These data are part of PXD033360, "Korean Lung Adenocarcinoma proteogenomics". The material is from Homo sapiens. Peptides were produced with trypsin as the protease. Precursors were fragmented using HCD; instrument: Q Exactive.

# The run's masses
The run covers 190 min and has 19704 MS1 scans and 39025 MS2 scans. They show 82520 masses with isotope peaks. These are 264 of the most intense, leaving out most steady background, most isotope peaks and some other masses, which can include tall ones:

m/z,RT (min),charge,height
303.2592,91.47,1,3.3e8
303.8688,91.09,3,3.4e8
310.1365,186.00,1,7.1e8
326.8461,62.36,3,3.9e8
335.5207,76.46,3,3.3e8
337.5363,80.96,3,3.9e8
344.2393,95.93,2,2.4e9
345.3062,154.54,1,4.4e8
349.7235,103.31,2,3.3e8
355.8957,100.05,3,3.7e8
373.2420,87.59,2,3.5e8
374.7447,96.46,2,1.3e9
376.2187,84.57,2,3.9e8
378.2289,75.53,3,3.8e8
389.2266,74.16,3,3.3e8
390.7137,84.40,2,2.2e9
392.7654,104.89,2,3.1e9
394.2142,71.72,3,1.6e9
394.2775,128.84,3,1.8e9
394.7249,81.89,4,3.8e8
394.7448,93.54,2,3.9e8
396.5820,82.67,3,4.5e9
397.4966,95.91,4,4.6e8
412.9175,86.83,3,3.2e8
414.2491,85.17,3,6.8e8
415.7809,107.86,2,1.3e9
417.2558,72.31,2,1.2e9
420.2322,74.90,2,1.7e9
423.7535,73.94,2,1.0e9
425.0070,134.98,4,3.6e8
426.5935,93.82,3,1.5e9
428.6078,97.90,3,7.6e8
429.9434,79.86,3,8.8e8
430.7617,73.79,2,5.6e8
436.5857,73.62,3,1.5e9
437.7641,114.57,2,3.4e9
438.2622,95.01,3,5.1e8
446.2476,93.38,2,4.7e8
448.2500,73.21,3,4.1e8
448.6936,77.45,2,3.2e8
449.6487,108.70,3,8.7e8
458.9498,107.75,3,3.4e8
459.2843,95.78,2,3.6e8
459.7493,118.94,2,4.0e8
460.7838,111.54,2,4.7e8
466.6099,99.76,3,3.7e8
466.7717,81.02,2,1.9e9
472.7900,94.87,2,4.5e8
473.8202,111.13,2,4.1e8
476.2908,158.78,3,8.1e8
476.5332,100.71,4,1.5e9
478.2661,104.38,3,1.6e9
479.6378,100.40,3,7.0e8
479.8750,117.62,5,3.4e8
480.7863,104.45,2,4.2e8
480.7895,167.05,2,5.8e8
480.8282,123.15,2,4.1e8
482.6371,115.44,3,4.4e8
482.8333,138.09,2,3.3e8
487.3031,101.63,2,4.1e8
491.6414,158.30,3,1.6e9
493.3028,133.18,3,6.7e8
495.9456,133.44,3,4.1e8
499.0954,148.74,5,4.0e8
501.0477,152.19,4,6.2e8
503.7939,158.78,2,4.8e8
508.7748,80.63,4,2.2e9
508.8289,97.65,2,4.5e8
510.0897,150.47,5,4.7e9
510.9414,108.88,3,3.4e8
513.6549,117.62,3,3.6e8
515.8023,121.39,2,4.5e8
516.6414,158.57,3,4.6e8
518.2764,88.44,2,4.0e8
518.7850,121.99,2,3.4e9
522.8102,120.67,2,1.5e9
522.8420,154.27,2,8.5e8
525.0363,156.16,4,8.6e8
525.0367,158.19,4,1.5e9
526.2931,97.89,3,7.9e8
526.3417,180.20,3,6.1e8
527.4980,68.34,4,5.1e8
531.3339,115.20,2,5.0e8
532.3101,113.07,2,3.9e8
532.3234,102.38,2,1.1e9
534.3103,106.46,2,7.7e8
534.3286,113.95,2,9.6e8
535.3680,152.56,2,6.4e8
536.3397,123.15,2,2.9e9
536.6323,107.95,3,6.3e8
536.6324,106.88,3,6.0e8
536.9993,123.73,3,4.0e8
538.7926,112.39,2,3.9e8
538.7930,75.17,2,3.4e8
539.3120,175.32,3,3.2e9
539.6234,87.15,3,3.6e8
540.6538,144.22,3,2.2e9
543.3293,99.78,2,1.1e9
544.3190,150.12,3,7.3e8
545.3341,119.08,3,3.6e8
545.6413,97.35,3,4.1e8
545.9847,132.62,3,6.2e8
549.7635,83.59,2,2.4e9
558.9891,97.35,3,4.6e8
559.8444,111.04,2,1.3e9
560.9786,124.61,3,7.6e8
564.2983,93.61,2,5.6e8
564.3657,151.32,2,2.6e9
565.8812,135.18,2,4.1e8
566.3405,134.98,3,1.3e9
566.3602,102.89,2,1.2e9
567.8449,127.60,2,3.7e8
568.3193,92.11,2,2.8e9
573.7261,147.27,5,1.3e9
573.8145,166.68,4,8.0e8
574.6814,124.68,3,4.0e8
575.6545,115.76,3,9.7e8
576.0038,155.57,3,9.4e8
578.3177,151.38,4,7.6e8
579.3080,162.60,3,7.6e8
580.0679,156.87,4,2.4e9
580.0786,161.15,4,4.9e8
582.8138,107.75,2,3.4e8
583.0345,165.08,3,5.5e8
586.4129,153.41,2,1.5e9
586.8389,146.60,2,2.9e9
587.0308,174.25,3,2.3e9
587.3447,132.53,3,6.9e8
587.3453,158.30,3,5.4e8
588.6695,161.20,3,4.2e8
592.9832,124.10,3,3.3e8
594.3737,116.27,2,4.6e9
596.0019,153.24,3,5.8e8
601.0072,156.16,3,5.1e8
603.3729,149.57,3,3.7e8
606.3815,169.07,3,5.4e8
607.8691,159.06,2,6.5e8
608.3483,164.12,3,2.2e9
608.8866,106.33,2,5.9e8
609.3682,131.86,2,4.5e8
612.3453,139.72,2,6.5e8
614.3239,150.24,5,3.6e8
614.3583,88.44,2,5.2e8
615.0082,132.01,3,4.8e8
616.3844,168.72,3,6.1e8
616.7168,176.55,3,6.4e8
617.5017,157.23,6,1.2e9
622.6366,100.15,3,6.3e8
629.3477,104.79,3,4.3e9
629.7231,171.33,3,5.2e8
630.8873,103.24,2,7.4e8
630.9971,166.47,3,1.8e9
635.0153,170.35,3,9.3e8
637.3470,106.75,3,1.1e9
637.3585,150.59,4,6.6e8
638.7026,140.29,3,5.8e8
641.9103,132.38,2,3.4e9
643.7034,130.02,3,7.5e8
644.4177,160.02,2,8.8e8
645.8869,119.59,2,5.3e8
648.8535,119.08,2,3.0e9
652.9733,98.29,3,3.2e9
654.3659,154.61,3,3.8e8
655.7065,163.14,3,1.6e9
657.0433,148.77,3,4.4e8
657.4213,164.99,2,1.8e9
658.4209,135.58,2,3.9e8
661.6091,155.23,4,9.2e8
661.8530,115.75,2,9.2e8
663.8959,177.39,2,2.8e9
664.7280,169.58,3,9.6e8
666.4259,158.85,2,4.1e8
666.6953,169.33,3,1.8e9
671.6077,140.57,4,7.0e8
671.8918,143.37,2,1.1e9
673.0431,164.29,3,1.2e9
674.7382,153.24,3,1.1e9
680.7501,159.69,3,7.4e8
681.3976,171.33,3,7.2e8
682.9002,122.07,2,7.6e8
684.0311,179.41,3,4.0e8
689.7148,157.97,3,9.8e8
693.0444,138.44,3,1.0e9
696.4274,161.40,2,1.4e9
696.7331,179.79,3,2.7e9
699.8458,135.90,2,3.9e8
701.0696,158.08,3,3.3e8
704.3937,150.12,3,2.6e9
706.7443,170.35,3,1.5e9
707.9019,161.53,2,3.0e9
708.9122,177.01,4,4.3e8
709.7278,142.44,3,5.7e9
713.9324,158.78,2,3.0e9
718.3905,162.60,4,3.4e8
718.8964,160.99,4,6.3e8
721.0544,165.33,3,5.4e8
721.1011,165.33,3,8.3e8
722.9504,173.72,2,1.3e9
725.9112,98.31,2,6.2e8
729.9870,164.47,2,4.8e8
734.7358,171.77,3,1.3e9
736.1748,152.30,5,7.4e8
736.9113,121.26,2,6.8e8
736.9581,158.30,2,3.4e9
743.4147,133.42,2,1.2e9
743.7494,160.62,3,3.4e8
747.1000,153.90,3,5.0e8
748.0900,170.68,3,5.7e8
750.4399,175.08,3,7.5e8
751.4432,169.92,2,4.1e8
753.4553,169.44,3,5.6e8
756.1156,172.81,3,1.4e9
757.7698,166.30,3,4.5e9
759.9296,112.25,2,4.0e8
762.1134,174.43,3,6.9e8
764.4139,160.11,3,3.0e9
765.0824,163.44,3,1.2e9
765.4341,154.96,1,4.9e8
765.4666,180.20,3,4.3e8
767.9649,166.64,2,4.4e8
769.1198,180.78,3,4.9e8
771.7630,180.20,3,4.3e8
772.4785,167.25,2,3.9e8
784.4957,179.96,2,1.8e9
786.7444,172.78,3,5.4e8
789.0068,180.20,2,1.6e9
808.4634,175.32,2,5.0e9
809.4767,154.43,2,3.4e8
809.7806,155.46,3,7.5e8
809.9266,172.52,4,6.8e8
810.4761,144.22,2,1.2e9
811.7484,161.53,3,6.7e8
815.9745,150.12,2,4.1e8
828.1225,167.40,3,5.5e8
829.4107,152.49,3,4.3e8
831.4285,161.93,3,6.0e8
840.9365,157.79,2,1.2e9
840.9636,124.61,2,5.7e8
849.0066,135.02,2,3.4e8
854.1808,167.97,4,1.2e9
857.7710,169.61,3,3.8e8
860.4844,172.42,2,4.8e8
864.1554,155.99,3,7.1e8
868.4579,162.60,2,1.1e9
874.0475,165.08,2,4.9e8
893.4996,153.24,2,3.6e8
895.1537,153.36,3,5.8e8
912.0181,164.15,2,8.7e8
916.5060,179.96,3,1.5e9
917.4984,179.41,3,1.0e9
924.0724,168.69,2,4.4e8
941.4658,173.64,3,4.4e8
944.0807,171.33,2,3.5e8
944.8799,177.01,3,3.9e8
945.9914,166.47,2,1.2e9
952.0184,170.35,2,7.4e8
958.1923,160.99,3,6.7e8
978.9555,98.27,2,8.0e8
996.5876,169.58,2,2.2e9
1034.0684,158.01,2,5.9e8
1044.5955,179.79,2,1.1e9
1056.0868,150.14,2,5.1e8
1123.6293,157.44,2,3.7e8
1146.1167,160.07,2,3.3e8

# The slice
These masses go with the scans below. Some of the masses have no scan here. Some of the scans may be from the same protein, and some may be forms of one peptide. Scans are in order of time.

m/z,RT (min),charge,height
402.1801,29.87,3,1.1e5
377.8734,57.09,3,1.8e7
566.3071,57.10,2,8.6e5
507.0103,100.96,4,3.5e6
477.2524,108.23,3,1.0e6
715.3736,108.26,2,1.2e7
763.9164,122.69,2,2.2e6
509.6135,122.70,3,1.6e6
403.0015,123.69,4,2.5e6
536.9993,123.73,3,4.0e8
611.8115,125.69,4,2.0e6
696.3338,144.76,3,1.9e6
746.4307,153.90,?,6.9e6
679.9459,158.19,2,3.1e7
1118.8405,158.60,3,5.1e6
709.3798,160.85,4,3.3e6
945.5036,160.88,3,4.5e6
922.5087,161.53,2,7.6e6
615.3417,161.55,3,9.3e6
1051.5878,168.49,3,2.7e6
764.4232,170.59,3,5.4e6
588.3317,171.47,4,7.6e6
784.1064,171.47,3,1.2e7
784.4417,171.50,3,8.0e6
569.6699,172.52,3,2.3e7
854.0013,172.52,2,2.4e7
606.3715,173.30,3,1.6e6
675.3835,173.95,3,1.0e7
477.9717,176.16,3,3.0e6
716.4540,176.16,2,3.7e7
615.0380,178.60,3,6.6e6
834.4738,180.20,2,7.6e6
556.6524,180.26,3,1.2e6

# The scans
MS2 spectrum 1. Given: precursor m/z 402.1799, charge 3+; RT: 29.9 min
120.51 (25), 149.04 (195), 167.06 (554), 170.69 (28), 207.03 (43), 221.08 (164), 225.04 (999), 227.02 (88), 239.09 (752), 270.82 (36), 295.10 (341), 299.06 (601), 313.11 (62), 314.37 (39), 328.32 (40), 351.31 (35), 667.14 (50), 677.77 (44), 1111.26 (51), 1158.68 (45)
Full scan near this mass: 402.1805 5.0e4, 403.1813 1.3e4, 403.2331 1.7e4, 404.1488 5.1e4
What each peak is: no ion series assigned
Top hit: no confident match

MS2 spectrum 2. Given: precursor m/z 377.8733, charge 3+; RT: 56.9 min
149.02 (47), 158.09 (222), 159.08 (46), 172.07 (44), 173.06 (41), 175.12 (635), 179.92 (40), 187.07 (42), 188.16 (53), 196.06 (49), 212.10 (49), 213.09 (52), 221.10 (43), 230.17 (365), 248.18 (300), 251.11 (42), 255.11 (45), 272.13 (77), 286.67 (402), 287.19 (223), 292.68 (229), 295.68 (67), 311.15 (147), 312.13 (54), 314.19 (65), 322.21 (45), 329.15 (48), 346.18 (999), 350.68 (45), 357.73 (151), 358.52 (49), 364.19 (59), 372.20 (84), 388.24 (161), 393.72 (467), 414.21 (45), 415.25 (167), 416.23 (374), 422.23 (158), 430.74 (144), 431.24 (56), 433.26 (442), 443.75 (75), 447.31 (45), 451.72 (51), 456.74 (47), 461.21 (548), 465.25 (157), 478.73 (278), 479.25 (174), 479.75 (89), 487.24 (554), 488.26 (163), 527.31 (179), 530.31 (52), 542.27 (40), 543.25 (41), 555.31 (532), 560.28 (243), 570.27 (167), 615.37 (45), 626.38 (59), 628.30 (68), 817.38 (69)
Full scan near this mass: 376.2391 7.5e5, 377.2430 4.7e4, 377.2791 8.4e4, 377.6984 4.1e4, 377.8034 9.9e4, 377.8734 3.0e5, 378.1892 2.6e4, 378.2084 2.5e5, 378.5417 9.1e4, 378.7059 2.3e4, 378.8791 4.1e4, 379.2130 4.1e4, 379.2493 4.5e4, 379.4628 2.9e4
What each peak is:
175.12  y1 +R
346.18  y3 +GN
461.21  y4 +D
560.28  y5 +V
287.19  b1 +(+229.16)-G
416.23  b2 +E
286.67  b3++ +R
393.72  b5++ +VD
422.23  b6++ +G
479.25  b7++ +N
158.09  y1-NH3
272.13  y2-NH3
329.15  y3-NH3
542.27  y5-H2O
543.25  y5-NH3
414.21  y7-H2O++
555.31  b3-NH3
388.24  a2
372.20  precursor-NH3+++
172.07  int(GN)
173.06  int(DG)
230.17  intact tag
Top hit: (+229.16)-GERVDGNR
Confidence: almost certain, 99%

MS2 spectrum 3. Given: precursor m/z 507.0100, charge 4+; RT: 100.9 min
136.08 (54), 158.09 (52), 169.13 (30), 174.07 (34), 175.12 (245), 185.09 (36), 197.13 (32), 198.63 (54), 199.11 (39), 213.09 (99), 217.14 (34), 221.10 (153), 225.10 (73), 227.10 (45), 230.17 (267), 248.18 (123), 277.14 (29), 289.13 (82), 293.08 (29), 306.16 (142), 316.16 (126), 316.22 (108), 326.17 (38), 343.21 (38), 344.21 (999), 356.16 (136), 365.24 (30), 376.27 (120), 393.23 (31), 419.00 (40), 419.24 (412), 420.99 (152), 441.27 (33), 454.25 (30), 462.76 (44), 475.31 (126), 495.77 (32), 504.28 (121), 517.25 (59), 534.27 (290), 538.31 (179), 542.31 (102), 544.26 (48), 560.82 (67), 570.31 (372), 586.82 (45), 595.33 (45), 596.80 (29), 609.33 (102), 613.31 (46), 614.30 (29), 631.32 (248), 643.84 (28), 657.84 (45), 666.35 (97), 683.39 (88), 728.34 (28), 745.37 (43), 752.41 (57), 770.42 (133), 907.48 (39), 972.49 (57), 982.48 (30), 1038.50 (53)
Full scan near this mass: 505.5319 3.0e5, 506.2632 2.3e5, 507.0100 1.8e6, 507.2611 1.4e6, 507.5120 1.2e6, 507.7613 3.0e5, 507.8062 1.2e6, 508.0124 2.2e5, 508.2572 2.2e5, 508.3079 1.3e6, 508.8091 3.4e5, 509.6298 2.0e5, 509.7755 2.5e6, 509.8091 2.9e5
What each peak is:
175.12  y1 +R
306.16  y2 +M
419.24  y3 +L
344.21  b1 +(+229.16)-N
441.27  b2 +P
570.31  b3 +E
683.39  b4 +I
770.42  b5 +S
907.48  b6 +H
454.25  b6++
158.09  y1-NH3
289.13  y2-NH3
752.41  b5-H2O
316.22  a1
542.31  a3
199.11  int(PE-CO)
225.10  int(SH)
227.10  int(PE)
230.17  intact tag
Top hit: (+229.16)-NPEISHMLNNPELMR at M+1
Confidence: about even, 55%
Also possible: (+229.16)-NPEISHMLN(+0.98)NPELMR, less likely, 25%; (+229.16)-NPEISHMLNN(+0.98)PELMR, less likely, 20%
The 1 Da shift has two readings: isotope or deamidation.

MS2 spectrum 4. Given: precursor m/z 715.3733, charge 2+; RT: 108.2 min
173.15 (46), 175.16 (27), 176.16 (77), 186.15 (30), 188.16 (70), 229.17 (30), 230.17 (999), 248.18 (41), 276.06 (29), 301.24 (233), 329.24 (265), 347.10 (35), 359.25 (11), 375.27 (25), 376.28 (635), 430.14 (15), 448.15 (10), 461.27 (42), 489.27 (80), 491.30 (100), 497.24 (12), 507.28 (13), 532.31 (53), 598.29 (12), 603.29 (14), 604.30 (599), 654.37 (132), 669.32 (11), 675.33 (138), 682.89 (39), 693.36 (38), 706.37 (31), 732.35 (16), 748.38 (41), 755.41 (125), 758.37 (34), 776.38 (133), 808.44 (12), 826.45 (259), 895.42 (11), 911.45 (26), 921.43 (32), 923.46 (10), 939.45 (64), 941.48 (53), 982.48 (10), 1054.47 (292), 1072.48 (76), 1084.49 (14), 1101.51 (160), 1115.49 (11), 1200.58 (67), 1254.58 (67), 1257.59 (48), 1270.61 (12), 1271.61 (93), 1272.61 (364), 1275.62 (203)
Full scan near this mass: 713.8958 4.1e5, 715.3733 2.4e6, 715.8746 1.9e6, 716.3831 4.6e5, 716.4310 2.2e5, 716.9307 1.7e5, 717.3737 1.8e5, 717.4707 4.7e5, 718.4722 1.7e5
What each peak is:
376.28  y1 +K(+229.16)
491.30  y2 +D
654.37  y3 +Y
755.41  y4 +T
826.45  y5 +A
941.48  y6 +D
1101.51  y7 +C(+57.02)
329.24  b1 +(+229.16)-V
489.27  b2 +C(+57.02)
604.30  b3 +D
675.33  b4 +A
776.38  b5 +T
939.45  b6 +Y
1054.47  b7 +D
359.25  y1-NH3
808.44  y5-H2O
923.46  y6-H2O
1084.49  y7-NH3
758.37  b5-H2O
921.43  b6-H2O
301.24  a1
461.27  a2
748.38  a5
911.45  a6
706.37  precursor-H2O++
276.06  int(C(+57.02)D)
347.10  int(C(+57.02)DA)
448.15  int(C(+57.02)DAT)
230.17  intact tag
Top hit: (+229.16)-VC(+57.02)DATYDK(+229.16)
Confidence: almost certain, 99%

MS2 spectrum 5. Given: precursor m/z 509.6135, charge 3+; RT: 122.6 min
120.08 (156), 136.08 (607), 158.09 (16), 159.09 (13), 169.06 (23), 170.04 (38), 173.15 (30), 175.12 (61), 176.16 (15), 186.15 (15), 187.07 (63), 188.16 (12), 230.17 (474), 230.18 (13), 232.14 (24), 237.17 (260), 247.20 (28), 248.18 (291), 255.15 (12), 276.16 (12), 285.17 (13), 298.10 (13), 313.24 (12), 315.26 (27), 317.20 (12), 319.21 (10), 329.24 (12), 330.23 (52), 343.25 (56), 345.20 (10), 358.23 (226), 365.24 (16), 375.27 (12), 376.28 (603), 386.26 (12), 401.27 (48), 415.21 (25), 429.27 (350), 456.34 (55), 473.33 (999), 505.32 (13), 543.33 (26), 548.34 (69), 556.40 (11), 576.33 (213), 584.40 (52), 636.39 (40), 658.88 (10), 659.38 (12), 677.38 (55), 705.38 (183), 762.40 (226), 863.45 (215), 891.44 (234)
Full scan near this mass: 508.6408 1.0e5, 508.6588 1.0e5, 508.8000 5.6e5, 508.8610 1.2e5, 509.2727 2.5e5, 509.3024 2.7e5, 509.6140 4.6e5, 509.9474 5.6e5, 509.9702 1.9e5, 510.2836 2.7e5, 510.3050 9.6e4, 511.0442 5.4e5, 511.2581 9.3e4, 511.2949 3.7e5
What each peak is:
376.28  y1 +K(+229.16)
473.33  y2 +P
237.17  y2++
636.39  y3 +Y
358.23  b1 +(+229.16)-Q
429.27  b2 +A
576.33  b3 +F
705.38  b4 +E
762.40  b5 +G
891.44  b6 +E
330.23  a1
401.27  a2
548.34  a3
677.38  a4
863.45  a6
169.06  int(EG-H2O)
187.07  int(EG)
120.08  immonium F
136.08  immonium Y
230.17  intact tag
Top hit: (+229.16)-QAFEGEYPK(+229.16)
Confidence: almost certain, 99%

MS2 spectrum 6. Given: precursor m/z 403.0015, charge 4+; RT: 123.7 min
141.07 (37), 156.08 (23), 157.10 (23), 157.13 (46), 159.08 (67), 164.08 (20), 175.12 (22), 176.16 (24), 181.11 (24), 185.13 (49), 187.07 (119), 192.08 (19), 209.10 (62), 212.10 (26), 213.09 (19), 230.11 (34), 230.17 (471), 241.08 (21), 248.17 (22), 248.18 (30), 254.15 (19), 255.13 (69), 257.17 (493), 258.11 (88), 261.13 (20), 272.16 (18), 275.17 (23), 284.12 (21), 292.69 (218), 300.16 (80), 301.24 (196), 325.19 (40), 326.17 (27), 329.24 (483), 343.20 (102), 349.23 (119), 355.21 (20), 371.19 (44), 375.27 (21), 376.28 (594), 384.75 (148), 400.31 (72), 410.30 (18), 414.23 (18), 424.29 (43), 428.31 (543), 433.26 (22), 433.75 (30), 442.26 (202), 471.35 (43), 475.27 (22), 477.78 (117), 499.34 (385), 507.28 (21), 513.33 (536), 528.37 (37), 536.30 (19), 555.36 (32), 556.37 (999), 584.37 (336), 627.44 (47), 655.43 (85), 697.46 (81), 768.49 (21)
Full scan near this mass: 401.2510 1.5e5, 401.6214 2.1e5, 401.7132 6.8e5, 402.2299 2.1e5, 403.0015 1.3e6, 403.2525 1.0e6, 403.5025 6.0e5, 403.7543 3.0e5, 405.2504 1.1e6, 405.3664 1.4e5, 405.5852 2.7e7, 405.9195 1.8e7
What each peak is:
376.28  y1 +K(+229.16)
513.33  y2 +H
257.17  y2++
584.37  y3 +A
292.69  y3++
697.46  y4 +L
349.23  y4++
230.17  intact tag
Top hit: (+229.16)-ALGSLPSGLAHK(+229.16)
Confidence: highly likely, 90%

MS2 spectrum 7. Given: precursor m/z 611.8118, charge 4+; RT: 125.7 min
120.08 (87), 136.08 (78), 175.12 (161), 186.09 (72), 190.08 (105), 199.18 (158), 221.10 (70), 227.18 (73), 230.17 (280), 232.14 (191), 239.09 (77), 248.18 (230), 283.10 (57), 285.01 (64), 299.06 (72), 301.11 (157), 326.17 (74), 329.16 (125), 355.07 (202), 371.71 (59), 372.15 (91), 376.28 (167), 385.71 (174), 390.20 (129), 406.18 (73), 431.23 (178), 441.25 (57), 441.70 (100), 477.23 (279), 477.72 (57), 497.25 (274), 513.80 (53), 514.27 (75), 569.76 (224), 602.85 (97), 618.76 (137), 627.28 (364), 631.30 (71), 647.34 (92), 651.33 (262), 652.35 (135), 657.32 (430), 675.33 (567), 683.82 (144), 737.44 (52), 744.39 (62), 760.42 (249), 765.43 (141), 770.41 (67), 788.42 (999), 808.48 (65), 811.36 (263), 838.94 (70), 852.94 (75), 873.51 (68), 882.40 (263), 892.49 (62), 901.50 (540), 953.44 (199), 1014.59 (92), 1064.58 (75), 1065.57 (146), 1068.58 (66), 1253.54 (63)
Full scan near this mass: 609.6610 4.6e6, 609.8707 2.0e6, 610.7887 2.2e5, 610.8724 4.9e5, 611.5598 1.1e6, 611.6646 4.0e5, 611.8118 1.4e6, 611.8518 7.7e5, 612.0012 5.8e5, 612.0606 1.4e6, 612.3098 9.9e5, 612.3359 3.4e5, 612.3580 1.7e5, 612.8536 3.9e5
What each peak is:
175.12  y1 +R
232.14  y2 +G
431.23  y4 +AQ
390.20  b1 +(+229.16)-C(+57.02)
477.23  b2 +S
675.33  b4 +PT
788.42  b5 +L
901.50  b6 +L
1014.59  b7 +L
514.27  y5-CH4SO
651.33  y6-CH4SO
811.36  y7-CH4SO
882.40  y8-CH4SO
953.44  y9-CH4SO
657.32  b4-H2O
770.41  b5-H2O
647.34  a4
760.42  a5
873.51  a6
230.17  intact tag
Top hit: (+229.16)-C(+57.02)SPTLLLLNGQAAC(+57.02)HM(+15.99)AQGR at M+1
Confidence: highly likely, 90%

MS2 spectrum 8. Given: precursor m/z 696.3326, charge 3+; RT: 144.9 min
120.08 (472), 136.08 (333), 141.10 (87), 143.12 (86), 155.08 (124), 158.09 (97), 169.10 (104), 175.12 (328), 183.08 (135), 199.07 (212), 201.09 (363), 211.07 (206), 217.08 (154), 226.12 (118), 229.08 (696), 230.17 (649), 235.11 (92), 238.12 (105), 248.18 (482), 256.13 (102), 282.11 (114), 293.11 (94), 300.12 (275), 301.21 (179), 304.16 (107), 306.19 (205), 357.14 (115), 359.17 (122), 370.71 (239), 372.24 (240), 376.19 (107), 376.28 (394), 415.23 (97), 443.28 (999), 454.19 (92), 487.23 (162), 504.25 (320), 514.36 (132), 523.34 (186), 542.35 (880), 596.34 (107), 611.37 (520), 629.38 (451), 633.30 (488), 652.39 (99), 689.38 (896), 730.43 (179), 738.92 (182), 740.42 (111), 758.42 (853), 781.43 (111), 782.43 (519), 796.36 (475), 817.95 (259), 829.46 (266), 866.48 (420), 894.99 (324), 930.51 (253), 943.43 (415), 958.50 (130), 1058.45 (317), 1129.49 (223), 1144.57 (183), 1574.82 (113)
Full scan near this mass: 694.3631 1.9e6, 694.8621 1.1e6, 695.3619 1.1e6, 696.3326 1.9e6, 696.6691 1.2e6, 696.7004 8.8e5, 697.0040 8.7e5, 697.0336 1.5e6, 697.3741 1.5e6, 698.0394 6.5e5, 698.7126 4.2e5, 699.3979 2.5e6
What each peak is:
175.12  y1 +R
376.19  y3 +NS
504.25  y4 +Q
633.30  y5 +E
796.36  y6 +Y
943.43  y7 +F
1058.45  y8 +D
1129.49  y9 +A
301.21  b1 +(+229.16)-A
372.24  b2 +A
443.28  b3 +A
542.35  b4 +V
629.38  b5 +S
758.42  b6 +E
829.46  b7 +A
958.50  b8 +E
1144.57  b10 +AD
158.09  y1-NH3
359.17  y3-NH3
487.23  y4-NH3
611.37  b5-H2O
740.42  b6-H2O
514.36  a4
730.43  a6
930.51  a8
183.08  int(EA-H2O)
199.07  int(SE-H2O)
201.09  int(EA)
217.08  int(SE)
293.11  int(YE)
120.08  immonium F
136.08  immonium Y
230.17  intact tag
Top hit: (+229.16)-AAAVSEAEADFYEQNSR
Confidence: almost certain, 99%

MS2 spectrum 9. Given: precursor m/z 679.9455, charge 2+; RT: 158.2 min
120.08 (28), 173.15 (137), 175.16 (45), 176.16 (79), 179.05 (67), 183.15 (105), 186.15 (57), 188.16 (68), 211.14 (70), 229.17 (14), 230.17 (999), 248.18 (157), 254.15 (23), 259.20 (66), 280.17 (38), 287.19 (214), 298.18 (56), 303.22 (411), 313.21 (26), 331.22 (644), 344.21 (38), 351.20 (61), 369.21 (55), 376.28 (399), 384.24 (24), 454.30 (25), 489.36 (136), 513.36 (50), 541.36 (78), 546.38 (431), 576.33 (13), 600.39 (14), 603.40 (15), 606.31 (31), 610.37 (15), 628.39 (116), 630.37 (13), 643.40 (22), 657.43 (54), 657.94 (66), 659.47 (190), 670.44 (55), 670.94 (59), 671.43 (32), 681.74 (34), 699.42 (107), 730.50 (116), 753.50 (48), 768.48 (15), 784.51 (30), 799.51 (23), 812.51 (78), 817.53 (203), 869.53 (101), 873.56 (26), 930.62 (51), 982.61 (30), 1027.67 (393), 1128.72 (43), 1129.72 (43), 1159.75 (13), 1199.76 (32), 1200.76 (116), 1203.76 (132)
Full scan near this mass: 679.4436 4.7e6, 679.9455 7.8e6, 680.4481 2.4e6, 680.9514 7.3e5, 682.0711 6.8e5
What each peak is:
376.28  y1 +K(+229.16)
489.36  y2 +L
546.38  y3 +G
659.47  y4 +L
730.50  y5 +A
817.53  y6 +S
930.62  y7 +L
1027.67  y8 +P
331.22  b1 +(+229.16)-T
541.36  b3 +PL
628.39  b4 +S
699.42  b5 +A
812.51  b6 +L
869.53  b7 +G
982.61  b8 +L
610.37  b4-H2O
303.22  a1
513.36  a3
600.39  a4
671.43  a5
784.51  a6
670.44  precursor-H2O++
183.15  int(PL-CO)
211.14  int(PL)
280.17  int(PLS-H2O)
298.18  int(PLS)
369.21  int(PLSA)
230.17  intact tag
670.94  precursor-H2O++ isotope
Top hit: (+229.16)-TPLSALGLK(+229.16) at M+1
Confidence: highly likely, 90%

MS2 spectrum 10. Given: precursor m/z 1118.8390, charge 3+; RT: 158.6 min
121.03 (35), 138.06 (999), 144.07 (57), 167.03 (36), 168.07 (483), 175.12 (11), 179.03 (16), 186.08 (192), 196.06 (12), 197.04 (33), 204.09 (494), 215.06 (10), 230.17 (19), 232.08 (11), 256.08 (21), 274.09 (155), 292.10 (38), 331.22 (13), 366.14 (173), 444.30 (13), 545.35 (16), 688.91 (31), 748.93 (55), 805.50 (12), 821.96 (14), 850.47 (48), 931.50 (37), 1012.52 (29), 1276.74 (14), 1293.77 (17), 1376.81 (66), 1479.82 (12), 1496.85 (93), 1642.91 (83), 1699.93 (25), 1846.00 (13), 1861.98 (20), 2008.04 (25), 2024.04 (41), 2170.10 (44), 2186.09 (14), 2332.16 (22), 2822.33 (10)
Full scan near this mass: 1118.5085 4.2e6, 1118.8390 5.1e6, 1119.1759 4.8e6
What each peak is:
175.12  y1 +R
331.22  b1 +(+229.16)-T
444.30  b2 +L
545.35  b3 +T
805.50  b5 +LF
138.06  oxonium HexNAc fragment
144.07  oxonium HexNAc fragment
168.07  oxonium HexNAc-2H2O
186.08  oxonium HexNAc-H2O
204.09  oxonium HexNAc
274.09  oxonium NeuAc-H2O
292.10  oxonium NeuAc
366.14  oxonium HexHexNAc
748.93  Y1++
821.96  Y1+Fuc++
931.50  Y3++
1012.52  Y4++
1293.77  Y0
1496.85  Y1
1642.91  Y1+Fuc
1699.93  Y2
1846.00  Y2+Fuc
1861.98  Y3
2024.04  Y4
2186.09  Y5
230.17  intact tag
Top hit: (+229.16)-TLTLFN(+2059.73)VTR at M+1
Confidence: highly likely, 90%

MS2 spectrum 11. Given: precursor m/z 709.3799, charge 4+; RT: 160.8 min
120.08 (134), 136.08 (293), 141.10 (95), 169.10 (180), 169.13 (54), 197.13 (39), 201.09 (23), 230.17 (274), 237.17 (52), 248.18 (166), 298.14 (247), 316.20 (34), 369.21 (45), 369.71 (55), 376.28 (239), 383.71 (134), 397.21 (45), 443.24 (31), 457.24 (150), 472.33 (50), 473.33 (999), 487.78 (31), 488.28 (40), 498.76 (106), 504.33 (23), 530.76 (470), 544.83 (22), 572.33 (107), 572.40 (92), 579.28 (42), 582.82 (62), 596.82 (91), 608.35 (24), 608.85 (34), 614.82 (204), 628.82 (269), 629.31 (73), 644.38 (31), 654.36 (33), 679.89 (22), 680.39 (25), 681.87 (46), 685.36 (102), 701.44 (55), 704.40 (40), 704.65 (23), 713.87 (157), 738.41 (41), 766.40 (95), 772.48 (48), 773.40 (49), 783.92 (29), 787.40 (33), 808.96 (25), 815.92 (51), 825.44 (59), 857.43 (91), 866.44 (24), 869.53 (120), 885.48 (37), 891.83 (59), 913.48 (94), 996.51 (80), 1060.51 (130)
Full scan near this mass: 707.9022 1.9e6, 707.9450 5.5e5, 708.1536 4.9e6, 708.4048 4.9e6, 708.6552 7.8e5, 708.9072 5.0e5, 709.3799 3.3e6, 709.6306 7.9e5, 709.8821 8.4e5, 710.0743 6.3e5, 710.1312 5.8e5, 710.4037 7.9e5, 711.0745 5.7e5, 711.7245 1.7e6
What each peak is:
376.28  y1 +K(+229.16)
473.33  y2 +P
237.17  y2++
572.40  y3 +V
701.44  y4 +E
772.48  y5 +A
869.53  y6 +P
572.33  b3 +(+229.16)-LND
766.40  b5 +GH
383.71  b5++
913.48  b6 +F
457.24  b6++
1060.51  b7 +M(+15.99)
530.76  b7++
579.28  b8++ +P
628.82  b9++ +V
685.36  b10++ +L
713.87  b11++ +G
787.40  b12++ +F
815.92  b13++ +G
866.44  b14++ +T
996.51  b7-CH4SO
857.43  b14-H2O++
738.41  a5
885.48  a6
141.10  int(AP-CO)
169.10  int(AP)
169.13  int(PV-CO)
197.13  int(PV)
201.09  int(AE)
298.14  int(PAE)
397.21  int(PAEV)
120.08  immonium F
136.08  immonium Y
230.17  intact tag
Top hit: (+229.16)-LNDGHFM(+15.99)PVLGFGTYAPAEVPK(+229.16)
Confidence: almost certain, 99%

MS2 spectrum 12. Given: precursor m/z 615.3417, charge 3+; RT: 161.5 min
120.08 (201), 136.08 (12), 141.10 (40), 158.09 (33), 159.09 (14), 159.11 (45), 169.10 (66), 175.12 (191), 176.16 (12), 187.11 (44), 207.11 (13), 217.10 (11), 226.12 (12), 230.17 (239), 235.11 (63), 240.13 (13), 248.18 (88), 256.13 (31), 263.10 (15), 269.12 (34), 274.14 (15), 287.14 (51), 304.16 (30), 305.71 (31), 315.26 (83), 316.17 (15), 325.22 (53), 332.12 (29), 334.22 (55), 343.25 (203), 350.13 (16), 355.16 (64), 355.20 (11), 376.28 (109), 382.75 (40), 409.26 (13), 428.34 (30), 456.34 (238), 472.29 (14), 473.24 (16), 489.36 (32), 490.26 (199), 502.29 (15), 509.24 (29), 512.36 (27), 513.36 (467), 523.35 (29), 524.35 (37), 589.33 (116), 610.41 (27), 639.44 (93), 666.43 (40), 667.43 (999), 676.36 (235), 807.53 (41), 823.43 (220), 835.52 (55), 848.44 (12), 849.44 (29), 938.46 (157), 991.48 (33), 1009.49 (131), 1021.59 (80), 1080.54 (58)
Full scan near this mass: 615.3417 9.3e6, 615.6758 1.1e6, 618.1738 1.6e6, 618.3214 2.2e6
What each peak is:
175.12  y1 +R
304.16  y2 +E
490.26  y4 +SV
589.33  y5 +V
676.36  y6 +S
823.43  y7 +F
938.46  y8 +D
1009.49  y9 +A
1080.54  y10 +A
343.25  b1 +(+229.16)-L
456.34  b2 +L
513.36  b3 +G
610.41  b4 +P
667.43  b5 +G
835.52  b7 +PA
1021.59  b9 +AD
158.09  y1-NH3
287.14  y2-NH3
473.24  y4-NH3
991.48  y9-H2O
315.26  a1
428.34  a2
639.44  a5
807.53  a7
141.10  int(PA-CO)
159.11  int(SV-CO)
169.10  int(PA)
187.11  int(SV)
207.11  int(FS-CO)
217.10  int(FS-H2O)
226.12  int(GPA)
235.11  int(FS)
240.13  int(PAA)
256.13  int(SVS-H2O)
263.10  int(DF)
274.14  int(SVS)
332.12  int(DFS-H2O)
350.13  int(DFS)
355.16  int(PAAD)
509.24  int(PGPAAD)
120.08  immonium F
230.17  intact tag
Top hit: (+229.16)-LLGPGPAADFSVSVER
Confidence: almost certain, 99%

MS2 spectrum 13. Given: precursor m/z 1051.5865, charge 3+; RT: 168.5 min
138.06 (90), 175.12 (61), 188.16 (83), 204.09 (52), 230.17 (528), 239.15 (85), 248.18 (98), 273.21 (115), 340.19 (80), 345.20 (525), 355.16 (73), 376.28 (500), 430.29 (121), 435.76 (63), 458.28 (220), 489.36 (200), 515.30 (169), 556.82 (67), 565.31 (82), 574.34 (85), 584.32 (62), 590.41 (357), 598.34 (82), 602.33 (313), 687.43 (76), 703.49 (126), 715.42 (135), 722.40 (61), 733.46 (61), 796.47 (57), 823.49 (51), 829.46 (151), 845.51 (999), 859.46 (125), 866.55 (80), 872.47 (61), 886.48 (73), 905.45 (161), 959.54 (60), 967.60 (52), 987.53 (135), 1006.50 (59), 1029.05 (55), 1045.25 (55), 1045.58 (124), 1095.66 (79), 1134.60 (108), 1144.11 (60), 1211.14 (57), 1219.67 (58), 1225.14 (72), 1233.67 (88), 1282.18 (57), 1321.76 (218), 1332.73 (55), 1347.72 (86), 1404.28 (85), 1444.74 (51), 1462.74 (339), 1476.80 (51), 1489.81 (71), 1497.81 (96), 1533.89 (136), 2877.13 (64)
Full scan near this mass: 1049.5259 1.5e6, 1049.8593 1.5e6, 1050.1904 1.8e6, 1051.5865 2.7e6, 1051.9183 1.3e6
What each peak is:
376.28  y1 +K(+229.16)
489.36  y2 +L
590.41  y3 +T
703.49  y4 +I
866.55  y5 +Y
967.60  y6 +T
1095.66  y7 +Q
1321.76  y9 +PE
845.51  y12++ +VRI
1404.28  y23++
345.20  b1 +(+229.16)-D
458.28  b2 +L
515.30  b3 +G
602.33  b4 +S
715.42  b5 +L
829.46  b6 +N
886.48  b7 +G
987.53  b8 +T
1134.60  b9 +F
1233.67  b10 +V
1347.72  b11 +N
1462.74  b12 +D
859.46  b14++ +VR
1029.05  b17++ +IPE
1225.14  b20++ +QTY
584.32  b4-H2O
1444.74  b12-H2O
430.29  a2
574.34  a4
687.43  a5
959.54  a8
1045.25  precursor-H2O+++
1045.58  precursor-NH3+++
340.19  int(IPE)
355.16  int(PEQ)
230.17  intact tag
Top hit: (+229.16)-DLGSLNGTFVNDVRIPEQTYITLK(+229.16) at M+1
Confidence: almost certain, 99%

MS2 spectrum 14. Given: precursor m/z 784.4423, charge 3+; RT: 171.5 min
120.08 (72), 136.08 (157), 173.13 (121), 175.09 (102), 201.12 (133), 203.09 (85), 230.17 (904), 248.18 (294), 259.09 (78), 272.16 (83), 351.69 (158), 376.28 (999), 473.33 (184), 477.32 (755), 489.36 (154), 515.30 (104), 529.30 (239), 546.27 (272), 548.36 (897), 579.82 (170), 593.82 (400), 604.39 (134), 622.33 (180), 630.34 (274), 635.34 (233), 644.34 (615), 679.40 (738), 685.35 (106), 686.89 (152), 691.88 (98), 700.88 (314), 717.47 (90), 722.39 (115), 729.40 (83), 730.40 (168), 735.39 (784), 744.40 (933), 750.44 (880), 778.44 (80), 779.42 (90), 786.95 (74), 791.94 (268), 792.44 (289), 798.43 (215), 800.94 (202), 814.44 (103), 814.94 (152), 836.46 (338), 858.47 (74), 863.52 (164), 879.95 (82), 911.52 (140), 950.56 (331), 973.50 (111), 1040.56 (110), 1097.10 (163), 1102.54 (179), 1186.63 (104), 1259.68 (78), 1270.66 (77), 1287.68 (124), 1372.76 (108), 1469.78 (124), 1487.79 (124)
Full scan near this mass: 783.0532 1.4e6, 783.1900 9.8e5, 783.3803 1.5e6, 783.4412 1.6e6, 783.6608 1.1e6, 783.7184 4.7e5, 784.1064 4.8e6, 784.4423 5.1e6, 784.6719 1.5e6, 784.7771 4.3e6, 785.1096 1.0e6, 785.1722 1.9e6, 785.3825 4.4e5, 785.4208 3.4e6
What each peak is:
376.28  y1 +K(+229.16)
477.32  y2 +T
548.36  y3 +A
679.40  y4 +M
750.44  y5 +A
863.52  y6 +I
950.56  y7 +S
546.27  b3 +(+229.16)-NSD
351.69  b4++ +R
529.30  b7++ +LIE
1186.63  b8 +E
593.82  b8++
1287.68  b9 +T
644.34  b9++
700.88  b10++ +I
1487.79  b11 +S
744.40  b11++
800.94  b12++ +I
836.46  b13++ +A
685.35  b4-NH3
798.43  b5-NH3
911.52  b6-NH3
1040.56  b7-NH3
1270.66  b9-NH3
635.34  b9-H2O++
691.88  b10-H2O++
1469.78  b11-H2O
735.39  b11-H2O++
791.94  b12-H2O++
1259.68  a9
778.44  precursor-NH3+++
173.13  int(IS-CO)
175.09  int(AM-CO)
201.12  int(IS)
203.09  int(AM)
259.09  int(EE)
272.16  int(SIA)
230.17  intact tag
792.44  b12-H2O++ isotope
Top hit: (+229.16)-NSDRLIEETISIAMATK(+229.16) at M+1
Confidence: almost certain, 99%

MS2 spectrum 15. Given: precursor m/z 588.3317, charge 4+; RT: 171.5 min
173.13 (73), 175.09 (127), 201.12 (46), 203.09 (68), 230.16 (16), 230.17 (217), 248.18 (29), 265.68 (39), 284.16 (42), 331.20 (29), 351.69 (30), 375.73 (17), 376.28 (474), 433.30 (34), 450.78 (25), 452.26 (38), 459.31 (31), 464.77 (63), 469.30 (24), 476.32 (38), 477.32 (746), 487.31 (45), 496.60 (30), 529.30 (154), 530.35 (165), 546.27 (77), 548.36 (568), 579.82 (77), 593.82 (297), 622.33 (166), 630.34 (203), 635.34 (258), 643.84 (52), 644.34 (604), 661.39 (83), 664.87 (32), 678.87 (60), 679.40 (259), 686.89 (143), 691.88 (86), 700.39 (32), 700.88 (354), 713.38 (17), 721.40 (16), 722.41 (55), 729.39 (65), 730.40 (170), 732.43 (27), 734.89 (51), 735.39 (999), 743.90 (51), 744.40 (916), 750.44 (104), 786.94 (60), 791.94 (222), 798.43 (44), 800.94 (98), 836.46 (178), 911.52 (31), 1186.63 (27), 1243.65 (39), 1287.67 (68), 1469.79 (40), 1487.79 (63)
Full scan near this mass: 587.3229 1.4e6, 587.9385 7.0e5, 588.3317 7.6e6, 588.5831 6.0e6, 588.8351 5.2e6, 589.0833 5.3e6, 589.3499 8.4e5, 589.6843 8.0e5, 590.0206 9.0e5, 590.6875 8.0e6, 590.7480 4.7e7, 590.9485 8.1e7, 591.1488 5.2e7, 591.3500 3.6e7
What each peak is:
376.28  y1 +K(+229.16)
477.32  y2 +T
548.36  y3 +A
679.40  y4 +M
750.44  y5 +A
546.27  b3 +(+229.16)-NSD
351.69  b4++ +R
464.77  b6++ +LI
529.30  b7++ +E
1186.63  b8 +E
593.82  b8++
1287.67  b9 +T
644.34  b9++
700.88  b10++ +I
1487.79  b11 +S
744.40  b11++
800.94  b12++ +I
836.46  b13++ +A
459.31  y2-H2O
230.16  y2-H2O++
530.35  y3-H2O
265.68  y3-H2O++
661.39  y4-H2O
331.20  y4-H2O++
732.43  y5-H2O
798.43  b5-NH3
911.52  b6-NH3
635.34  b9-H2O++
691.88  b10-H2O++
1469.79  b11-H2O
735.39  b11-H2O++
791.94  b12-H2O++
173.13  int(IS-CO)
175.09  int(AM-CO)
201.12  int(IS)
203.09  int(AM)
230.17  intact tag
Top hit: (+229.16)-NSDRLIEETISIAMATK(+229.16)
Confidence: almost certain, 99%

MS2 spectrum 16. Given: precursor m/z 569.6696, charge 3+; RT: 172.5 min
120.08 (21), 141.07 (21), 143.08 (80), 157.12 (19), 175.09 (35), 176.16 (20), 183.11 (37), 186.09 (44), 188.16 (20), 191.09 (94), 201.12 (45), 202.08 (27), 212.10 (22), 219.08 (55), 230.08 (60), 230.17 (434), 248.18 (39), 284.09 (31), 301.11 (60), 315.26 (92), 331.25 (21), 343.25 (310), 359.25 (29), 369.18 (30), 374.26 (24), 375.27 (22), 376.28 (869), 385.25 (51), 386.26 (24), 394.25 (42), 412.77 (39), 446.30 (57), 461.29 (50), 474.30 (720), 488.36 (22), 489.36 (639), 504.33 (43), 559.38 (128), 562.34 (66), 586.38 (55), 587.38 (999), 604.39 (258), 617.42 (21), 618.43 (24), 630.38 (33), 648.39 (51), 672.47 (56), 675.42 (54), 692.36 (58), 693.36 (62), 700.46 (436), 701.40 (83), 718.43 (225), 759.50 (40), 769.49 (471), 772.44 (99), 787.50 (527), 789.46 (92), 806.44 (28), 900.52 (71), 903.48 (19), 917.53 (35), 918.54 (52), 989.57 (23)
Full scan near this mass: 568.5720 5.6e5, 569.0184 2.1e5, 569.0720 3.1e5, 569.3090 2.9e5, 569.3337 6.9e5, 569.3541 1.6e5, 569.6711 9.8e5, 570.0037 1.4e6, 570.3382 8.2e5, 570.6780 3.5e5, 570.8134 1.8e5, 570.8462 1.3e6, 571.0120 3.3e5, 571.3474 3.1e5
What each peak is:
376.28  y1 +K(+229.16)
489.36  y2 +L
604.39  y3 +D
718.43  y4 +N
789.46  y5 +A
343.25  b1 +(+229.16)-L
474.30  b2 +M
587.38  b3 +L
700.46  b4 +I
787.50  b5 +S
918.54  b6 +M
989.57  b7 +A
359.25  y1-NH3
586.38  y3-H2O
701.40  y4-NH3
772.44  y5-NH3
903.48  y6-NH3
769.49  b5-H2O
900.52  b6-H2O
315.26  a1
446.30  a2
559.38  a3
672.47  a4
759.50  a5
183.11  int(IS-H2O)
186.09  int(AN)
191.09  int(SM-CO)
201.12  int(IS)
202.08  int(ND-CO)
219.08  int(SM)
230.08  int(ND)
301.11  int(AND)
230.17  intact tag
Top hit: (+229.16)-LMLISMANDLK(+229.16)
Confidence: almost certain, 99%

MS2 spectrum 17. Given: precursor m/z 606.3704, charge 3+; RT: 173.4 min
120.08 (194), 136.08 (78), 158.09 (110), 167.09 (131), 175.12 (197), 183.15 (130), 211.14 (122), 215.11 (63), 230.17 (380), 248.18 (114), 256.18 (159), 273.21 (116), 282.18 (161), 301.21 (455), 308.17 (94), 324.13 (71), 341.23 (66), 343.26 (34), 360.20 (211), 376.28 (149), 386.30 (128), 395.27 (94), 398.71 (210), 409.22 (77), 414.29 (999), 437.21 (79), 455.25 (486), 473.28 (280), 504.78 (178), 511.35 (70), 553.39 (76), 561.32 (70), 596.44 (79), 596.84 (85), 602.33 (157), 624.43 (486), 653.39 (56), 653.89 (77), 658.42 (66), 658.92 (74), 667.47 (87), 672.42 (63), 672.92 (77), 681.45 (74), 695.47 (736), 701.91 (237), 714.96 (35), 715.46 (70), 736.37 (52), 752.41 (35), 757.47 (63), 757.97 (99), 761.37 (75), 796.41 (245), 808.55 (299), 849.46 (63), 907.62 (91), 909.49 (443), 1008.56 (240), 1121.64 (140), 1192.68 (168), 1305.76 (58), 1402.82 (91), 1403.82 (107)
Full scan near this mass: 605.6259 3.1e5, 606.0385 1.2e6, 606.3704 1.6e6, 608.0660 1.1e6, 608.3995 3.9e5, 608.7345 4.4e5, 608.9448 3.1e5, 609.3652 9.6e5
What each peak is:
175.12  y1 +R
1305.76  y10
653.39  y10++
1402.82  y11 +P
701.91  y11++
301.21  b1 +(+229.16)-A
414.29  b2 +I
511.35  b3 +P
158.09  y1-NH3
215.11  y2-NH3
907.62  b5-H2O
273.21  a1
386.30  a2
658.42  int(GK(+229.16)RS)
230.17  intact tag
653.89  y10++ isotope
1403.82  y11 isotope
Top hit: (+229.16)-AIPGK(+229.16)RSAVVM(+15.99)GR at M+1
Confidence: less likely, 30%
Also possible: another sequence or form, more likely than not, 70%

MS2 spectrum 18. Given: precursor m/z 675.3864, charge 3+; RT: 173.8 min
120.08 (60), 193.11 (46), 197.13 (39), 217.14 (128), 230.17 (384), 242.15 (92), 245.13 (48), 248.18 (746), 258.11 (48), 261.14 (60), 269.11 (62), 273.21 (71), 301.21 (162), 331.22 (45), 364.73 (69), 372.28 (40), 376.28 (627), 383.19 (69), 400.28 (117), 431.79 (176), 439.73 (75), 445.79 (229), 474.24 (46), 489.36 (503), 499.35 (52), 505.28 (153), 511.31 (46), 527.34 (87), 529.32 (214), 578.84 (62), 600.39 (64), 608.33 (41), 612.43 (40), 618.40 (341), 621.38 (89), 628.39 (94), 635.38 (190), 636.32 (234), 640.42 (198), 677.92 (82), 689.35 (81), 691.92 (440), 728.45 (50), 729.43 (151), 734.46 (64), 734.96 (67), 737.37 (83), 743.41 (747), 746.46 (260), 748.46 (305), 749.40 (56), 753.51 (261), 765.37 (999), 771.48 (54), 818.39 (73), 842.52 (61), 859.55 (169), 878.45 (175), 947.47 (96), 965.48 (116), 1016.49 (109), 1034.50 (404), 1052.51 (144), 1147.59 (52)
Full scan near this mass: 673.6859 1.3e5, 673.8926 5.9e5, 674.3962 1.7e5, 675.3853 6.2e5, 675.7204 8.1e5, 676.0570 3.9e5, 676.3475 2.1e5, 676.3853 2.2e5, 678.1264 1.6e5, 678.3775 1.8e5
What each peak is:
376.28  y1 +K(+229.16)
489.36  y2 +L
618.40  y3 +E
746.46  y4 +Q
859.55  y5 +L
331.22  b1 +(+229.16)-T
505.28  b3 +SS
636.32  b4 +M
765.37  b5 +E
878.45  b6 +I
965.48  b7 +S
1052.51  b8 +S
600.39  y3-H2O
728.45  y4-H2O
729.43  y4-NH3
364.73  y4-H2O++
842.52  y5-NH3
947.47  b7-H2O
1034.50  b8-H2O
1147.59  b9-H2O
608.33  a4
737.37  a5
242.15  int(LQ)
258.11  int(QE)
230.17  intact tag
Top hit: (+229.16)-TSSMEISSILQELK(+229.16)
Confidence: almost certain, 99%

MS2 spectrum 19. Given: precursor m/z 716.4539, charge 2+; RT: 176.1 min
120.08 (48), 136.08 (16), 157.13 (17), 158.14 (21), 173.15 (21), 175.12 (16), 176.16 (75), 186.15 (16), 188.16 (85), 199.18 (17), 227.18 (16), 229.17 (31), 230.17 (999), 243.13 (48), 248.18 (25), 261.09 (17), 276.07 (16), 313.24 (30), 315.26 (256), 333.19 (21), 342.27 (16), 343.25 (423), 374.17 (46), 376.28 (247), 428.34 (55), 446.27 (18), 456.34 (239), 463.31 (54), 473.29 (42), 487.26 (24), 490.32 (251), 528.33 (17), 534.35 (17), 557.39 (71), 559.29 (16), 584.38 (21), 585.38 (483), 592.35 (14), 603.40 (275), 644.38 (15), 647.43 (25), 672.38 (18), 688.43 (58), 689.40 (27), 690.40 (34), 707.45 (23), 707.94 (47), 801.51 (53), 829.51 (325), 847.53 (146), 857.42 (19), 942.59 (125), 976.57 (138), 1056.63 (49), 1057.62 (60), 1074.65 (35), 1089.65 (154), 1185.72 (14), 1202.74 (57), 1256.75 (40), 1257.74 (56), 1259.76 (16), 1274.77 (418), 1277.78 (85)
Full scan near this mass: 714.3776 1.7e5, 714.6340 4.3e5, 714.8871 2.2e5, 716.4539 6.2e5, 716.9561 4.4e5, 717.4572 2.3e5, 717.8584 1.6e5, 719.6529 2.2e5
What each peak is:
376.28  y1 +K(+229.16)
490.32  y2 +N
603.40  y3 +L
847.53  y5 +MI
976.57  y6 +E
1089.65  y7 +L
343.25  b1 +(+229.16)-L
456.34  b2 +L
585.38  b3 +E
829.51  b5 +MI
942.59  b6 +L
1056.63  b7 +N
473.29  y2-NH3
315.26  a1
428.34  a2
557.39  a3
801.51  a5
707.45  precursor-H2O++
707.94  precursor-NH3++
199.18  int(IL-CO)
227.18  int(IL)
243.13  int(LE)
261.09  int(EM)
374.17  int(LEM)
487.26  int(LEMI)
230.17  intact tag
Top hit: (+229.16)-LLEMILNK(+229.16)
Confidence: almost certain, 99%

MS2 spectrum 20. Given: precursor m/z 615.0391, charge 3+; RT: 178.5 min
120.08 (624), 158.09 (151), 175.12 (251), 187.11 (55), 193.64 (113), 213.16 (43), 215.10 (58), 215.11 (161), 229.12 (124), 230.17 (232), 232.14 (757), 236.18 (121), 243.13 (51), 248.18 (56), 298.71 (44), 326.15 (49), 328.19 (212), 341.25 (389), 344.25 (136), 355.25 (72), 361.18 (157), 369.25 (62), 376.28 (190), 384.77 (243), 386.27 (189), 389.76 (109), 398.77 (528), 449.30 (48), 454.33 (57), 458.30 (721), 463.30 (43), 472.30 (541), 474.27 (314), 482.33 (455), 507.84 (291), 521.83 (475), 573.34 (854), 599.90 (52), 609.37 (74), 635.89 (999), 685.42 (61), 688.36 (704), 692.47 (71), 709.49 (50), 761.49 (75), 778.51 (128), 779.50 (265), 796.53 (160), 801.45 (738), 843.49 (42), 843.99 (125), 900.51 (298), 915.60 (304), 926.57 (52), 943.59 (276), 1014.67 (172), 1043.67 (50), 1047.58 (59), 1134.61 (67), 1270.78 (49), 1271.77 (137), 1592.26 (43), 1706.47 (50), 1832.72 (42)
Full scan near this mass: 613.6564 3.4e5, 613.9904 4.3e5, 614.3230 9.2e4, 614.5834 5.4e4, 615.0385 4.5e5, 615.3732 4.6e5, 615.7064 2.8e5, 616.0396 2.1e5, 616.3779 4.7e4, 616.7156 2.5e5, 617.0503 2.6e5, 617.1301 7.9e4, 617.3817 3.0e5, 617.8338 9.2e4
What each peak is:
175.12  y1 +R
232.14  y2 +G
361.18  y3 +E
474.27  y4 +L
573.34  y5 +V
688.36  y6 +D
801.45  y7 +L
900.51  y8 +V
1047.58  y9 +F
386.27  b1 +(+229.16)-R
193.64  b1++
298.71  b3++ +LP
709.49  b4 +L
355.25  b4++
796.53  b5 +S
398.77  b5++
943.59  b6 +F
472.30  b6++
521.83  b7++ +V
1270.78  b9 +LD
635.89  b9++
685.42  b10++ +V
158.09  y1-NH3
215.11  y2-NH3
482.33  b2-NH3
692.47  b4-NH3
778.51  b5-H2O
779.50  b5-NH3
389.76  b5-H2O++
926.57  b6-NH3
463.30  b6-H2O++
915.60  a6
187.11  int(DV-CO)
213.16  int(VL)
215.10  int(DV)
229.12  int(LD)
243.13  int(LE)
328.19  int(VLD)
120.08  immonium F
230.17  intact tag
Top hit: (+229.16)-RLPLSFVLDVLEGR
Confidence: almost certain, 99%

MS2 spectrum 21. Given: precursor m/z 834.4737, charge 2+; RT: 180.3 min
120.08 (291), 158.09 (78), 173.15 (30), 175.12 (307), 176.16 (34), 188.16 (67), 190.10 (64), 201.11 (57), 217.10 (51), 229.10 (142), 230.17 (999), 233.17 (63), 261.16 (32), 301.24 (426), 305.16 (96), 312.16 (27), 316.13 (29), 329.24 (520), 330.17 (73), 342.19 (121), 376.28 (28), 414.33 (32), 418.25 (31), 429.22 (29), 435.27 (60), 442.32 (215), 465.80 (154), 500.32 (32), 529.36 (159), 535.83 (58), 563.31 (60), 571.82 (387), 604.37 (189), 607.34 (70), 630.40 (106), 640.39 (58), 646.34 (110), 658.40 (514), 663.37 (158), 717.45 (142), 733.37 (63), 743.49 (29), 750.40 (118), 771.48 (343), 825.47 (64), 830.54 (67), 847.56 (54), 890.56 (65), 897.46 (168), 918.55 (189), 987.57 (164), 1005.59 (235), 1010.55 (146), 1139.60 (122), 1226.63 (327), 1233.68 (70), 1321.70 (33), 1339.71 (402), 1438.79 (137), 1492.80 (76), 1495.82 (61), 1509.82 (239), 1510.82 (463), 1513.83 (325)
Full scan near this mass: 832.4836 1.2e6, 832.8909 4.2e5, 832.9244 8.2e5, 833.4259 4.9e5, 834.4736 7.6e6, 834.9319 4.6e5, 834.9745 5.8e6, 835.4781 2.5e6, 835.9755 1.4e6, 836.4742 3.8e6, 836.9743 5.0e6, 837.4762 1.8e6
What each peak is:
175.12  y1 +R
435.27  y3 +LF
663.37  y5 +PM
750.40  y6 +S
897.46  y7 +F
1010.55  y8 +I
1139.60  y9 +E
1226.63  y10 +S
1339.71  y11 +L
329.24  b1 +(+229.16)-V
442.32  b2 +L
529.36  b3 +S
658.40  b4 +E
771.48  b5 +I
918.55  b6 +F
1005.59  b7 +S
1233.68  b9 +PM
158.09  y1-NH3
305.16  y2-NH3
418.25  y3-NH3
646.34  y5-NH3
733.37  y6-NH3
1321.70  y11-H2O
640.39  b4-H2O
987.57  b7-H2O
301.24  a1
414.33  a2
630.40  a4
743.49  a5
890.56  a6
825.47  precursor-H2O++
201.11  int(PM-CO)
229.10  int(PM)
233.17  int(IF-CO)
261.16  int(IF)
312.16  int(LSE-H2O)
316.13  int(SPM)
330.17  int(LSE)
342.19  int(PML)
429.22  int(SPML)
120.08  immonium F
230.17  intact tag
Top hit: (+229.16)-VLSEIFSPMLFR
Confidence: almost certain, 99%

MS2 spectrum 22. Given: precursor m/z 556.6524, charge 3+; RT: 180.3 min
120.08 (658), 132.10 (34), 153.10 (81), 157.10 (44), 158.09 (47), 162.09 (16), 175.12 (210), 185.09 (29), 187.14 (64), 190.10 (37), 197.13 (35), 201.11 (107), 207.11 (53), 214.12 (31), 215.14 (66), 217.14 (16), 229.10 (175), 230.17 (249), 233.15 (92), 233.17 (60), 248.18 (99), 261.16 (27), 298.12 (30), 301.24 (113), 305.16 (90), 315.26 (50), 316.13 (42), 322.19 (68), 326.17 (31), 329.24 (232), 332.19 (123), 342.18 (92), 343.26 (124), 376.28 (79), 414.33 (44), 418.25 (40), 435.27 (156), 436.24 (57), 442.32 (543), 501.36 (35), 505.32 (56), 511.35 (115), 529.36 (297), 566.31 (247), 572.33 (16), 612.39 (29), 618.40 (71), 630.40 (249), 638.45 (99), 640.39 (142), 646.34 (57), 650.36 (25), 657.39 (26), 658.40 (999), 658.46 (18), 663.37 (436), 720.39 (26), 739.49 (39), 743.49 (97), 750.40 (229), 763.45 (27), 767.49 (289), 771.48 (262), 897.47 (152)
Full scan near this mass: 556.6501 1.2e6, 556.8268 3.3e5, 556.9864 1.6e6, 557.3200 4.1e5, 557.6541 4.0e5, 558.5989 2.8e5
Same neutral mass as scan 21, in a different charge state and at about the same time. The peaks in common include scan 21's b3, b4, b5, y1, y3, y5, y6 and y7.
What each peak is:
175.12  y1 +R
322.19  y2 +F
435.27  y3 +L
566.31  y4 +M
663.37  y5 +P
332.19  y5++
750.40  y6 +S
897.47  y7 +F
329.24  b1 +(+229.16)-V
442.32  b2 +L
529.36  b3 +S
658.40  b4 +E
771.48  b5 +I
158.09  y1-NH3
305.16  y2-NH3
418.25  y3-NH3
646.34  y5-NH3
511.35  b3-H2O
640.39  b4-H2O
301.24  a1
414.33  a2
501.36  a3
630.40  a4
743.49  a5
157.10  int(SP-CO)
185.09  int(SP)
201.11  int(PM-CO)
229.10  int(PM)
233.17  int(IF-CO)
261.16  int(IF)
298.12  int(SPM-H2O)
316.13  int(SPM)
342.18  int(PML)
120.08  immonium F
230.17  intact tag
Top hit: (+229.16)-VLSEIFSPMLFR
Confidence: almost certain, 99%

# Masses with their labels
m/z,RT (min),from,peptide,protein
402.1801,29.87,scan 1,unassigned,-
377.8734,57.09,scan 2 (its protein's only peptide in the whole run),(+229.16)-GERVDGNR,CEACAM5 (or a close relative) (rests on one peptide)
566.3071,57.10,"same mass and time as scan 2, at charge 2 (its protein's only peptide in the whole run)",(+229.16)-GERVDGNR,CEACAM5 (or a close relative) (rests on one peptide)
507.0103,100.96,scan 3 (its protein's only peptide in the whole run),(+229.16)-NPEISHMLNNPELMR at M+1 (uncertain),UBQLN4 (rests on one peptide)
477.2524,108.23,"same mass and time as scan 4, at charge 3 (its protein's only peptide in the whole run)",(+229.16)-VC(+57.02)DATYDK(+229.16),PTP4A2 (rests on one peptide)
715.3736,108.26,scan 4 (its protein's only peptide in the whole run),(+229.16)-VC(+57.02)DATYDK(+229.16),PTP4A2 (rests on one peptide)
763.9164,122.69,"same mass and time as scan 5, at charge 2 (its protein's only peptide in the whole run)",(+229.16)-QAFEGEYPK(+229.16),COG5 (rests on one peptide)
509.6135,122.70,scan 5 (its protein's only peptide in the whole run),(+229.16)-QAFEGEYPK(+229.16),COG5 (rests on one peptide)
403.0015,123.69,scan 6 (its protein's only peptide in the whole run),(+229.16)-ALGSLPSGLAHK(+229.16),ZNF648 (rests on one peptide)
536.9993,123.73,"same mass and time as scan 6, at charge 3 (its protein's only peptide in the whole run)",(+229.16)-ALGSLPSGLAHK(+229.16),ZNF648 (rests on one peptide)
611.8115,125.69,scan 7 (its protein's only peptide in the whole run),(+229.16)-C(+57.02)SPTLLLLNGQAAC(+57.02)HM(+15.99)AQGR at M+1,COPE (rests on one peptide)
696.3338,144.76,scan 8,(+229.16)-AAAVSEAEADFYEQNSR,NAGLU
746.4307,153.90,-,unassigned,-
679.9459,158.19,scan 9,(+229.16)-TPLSALGLK(+229.16) at M+1,TNS1
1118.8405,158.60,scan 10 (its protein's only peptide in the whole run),(+229.16)-TLTLFN(+2059.73)VTR at M+1,CEACAM5 (rests on one peptide)
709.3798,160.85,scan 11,(+229.16)-LNDGHFM(+15.99)PVLGFGTYAPAEVPK(+229.16),AKR1C2 (or a close relative)
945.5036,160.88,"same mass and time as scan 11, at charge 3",(+229.16)-LNDGHFM(+15.99)PVLGFGTYAPAEVPK(+229.16),AKR1C2 (or a close relative)
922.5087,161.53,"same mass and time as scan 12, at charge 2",(+229.16)-LLGPGPAADFSVSVER,NAGLU
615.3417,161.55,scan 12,(+229.16)-LLGPGPAADFSVSVER,NAGLU
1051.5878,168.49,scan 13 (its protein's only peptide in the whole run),(+229.16)-DLGSLNGTFVNDVRIPEQTYITLK(+229.16) at M+1,CEP170 (rests on one peptide)
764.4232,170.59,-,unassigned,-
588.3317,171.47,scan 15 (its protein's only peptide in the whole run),(+229.16)-NSDRLIEETISIAMATK(+229.16),GOSR1 (rests on one peptide)
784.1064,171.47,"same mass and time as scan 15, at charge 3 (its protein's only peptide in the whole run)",(+229.16)-NSDRLIEETISIAMATK(+229.16),GOSR1 (rests on one peptide)
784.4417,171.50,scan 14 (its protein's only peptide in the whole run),(+229.16)-NSDRLIEETISIAMATK(+229.16) at M+1,GOSR1 (rests on one peptide)
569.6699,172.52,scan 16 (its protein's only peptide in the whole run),(+229.16)-LMLISMANDLK(+229.16),DHRS7 (rests on one peptide)
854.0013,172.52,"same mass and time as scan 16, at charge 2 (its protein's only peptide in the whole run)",(+229.16)-LMLISMANDLK(+229.16),DHRS7 (rests on one peptide)
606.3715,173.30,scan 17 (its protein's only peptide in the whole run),(+229.16)-AIPGK(+229.16)RSAVVM(+15.99)GR at M+1 (only a guess),"SMG8, if the peptide is right (rests on one peptide)"
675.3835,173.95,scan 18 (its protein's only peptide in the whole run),(+229.16)-TSSMEISSILQELK(+229.16),CEP170 (or a close relative) (rests on one peptide)
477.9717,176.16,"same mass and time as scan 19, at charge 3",(+229.16)-LLEMILNK(+229.16),AKR1C2
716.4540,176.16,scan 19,(+229.16)-LLEMILNK(+229.16),AKR1C2
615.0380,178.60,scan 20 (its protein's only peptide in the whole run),(+229.16)-RLPLSFVLDVLEGR,JMJD7 (or a close relative) (rests on one peptide)
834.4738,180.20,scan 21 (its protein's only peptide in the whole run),(+229.16)-VLSEIFSPMLFR,PIK3R1 (rests on one peptide)
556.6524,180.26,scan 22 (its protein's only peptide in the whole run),(+229.16)-VLSEIFSPMLFR,PIK3R1 (rests on one peptide)

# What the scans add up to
- Scans 2 and 10: 2 peptides of Cell adhesion molecule CEACAM5 (CEACAM5, P06731). These scans cover residues 70-77 and 199-207 of its 702 residues. 1 of the peptides could also come from a close relative.
- Scans 8 and 12: 2 peptides of Alpha-N-acetylglucosaminidase (NAGLU, P54802). These scans cover residues 39-54 and 627-643 of its 743 residues.
- Scans 11 and 19: 2 peptides of Aldo-keto reductase family 1 member C2 (AKR1C2, P52895). These scans cover residues 10-31 and 172-179 of its 323 residues. 1 of the peptides could also come from a close relative.
- Scans 13 and 18: 2 peptides of Centrosomal protein of 170 kDa (CEP170, Q5SW79). These scans cover residues 59-82 and 1468-1481 of its 1584 residues. 1 of the peptides could also come from a close relative.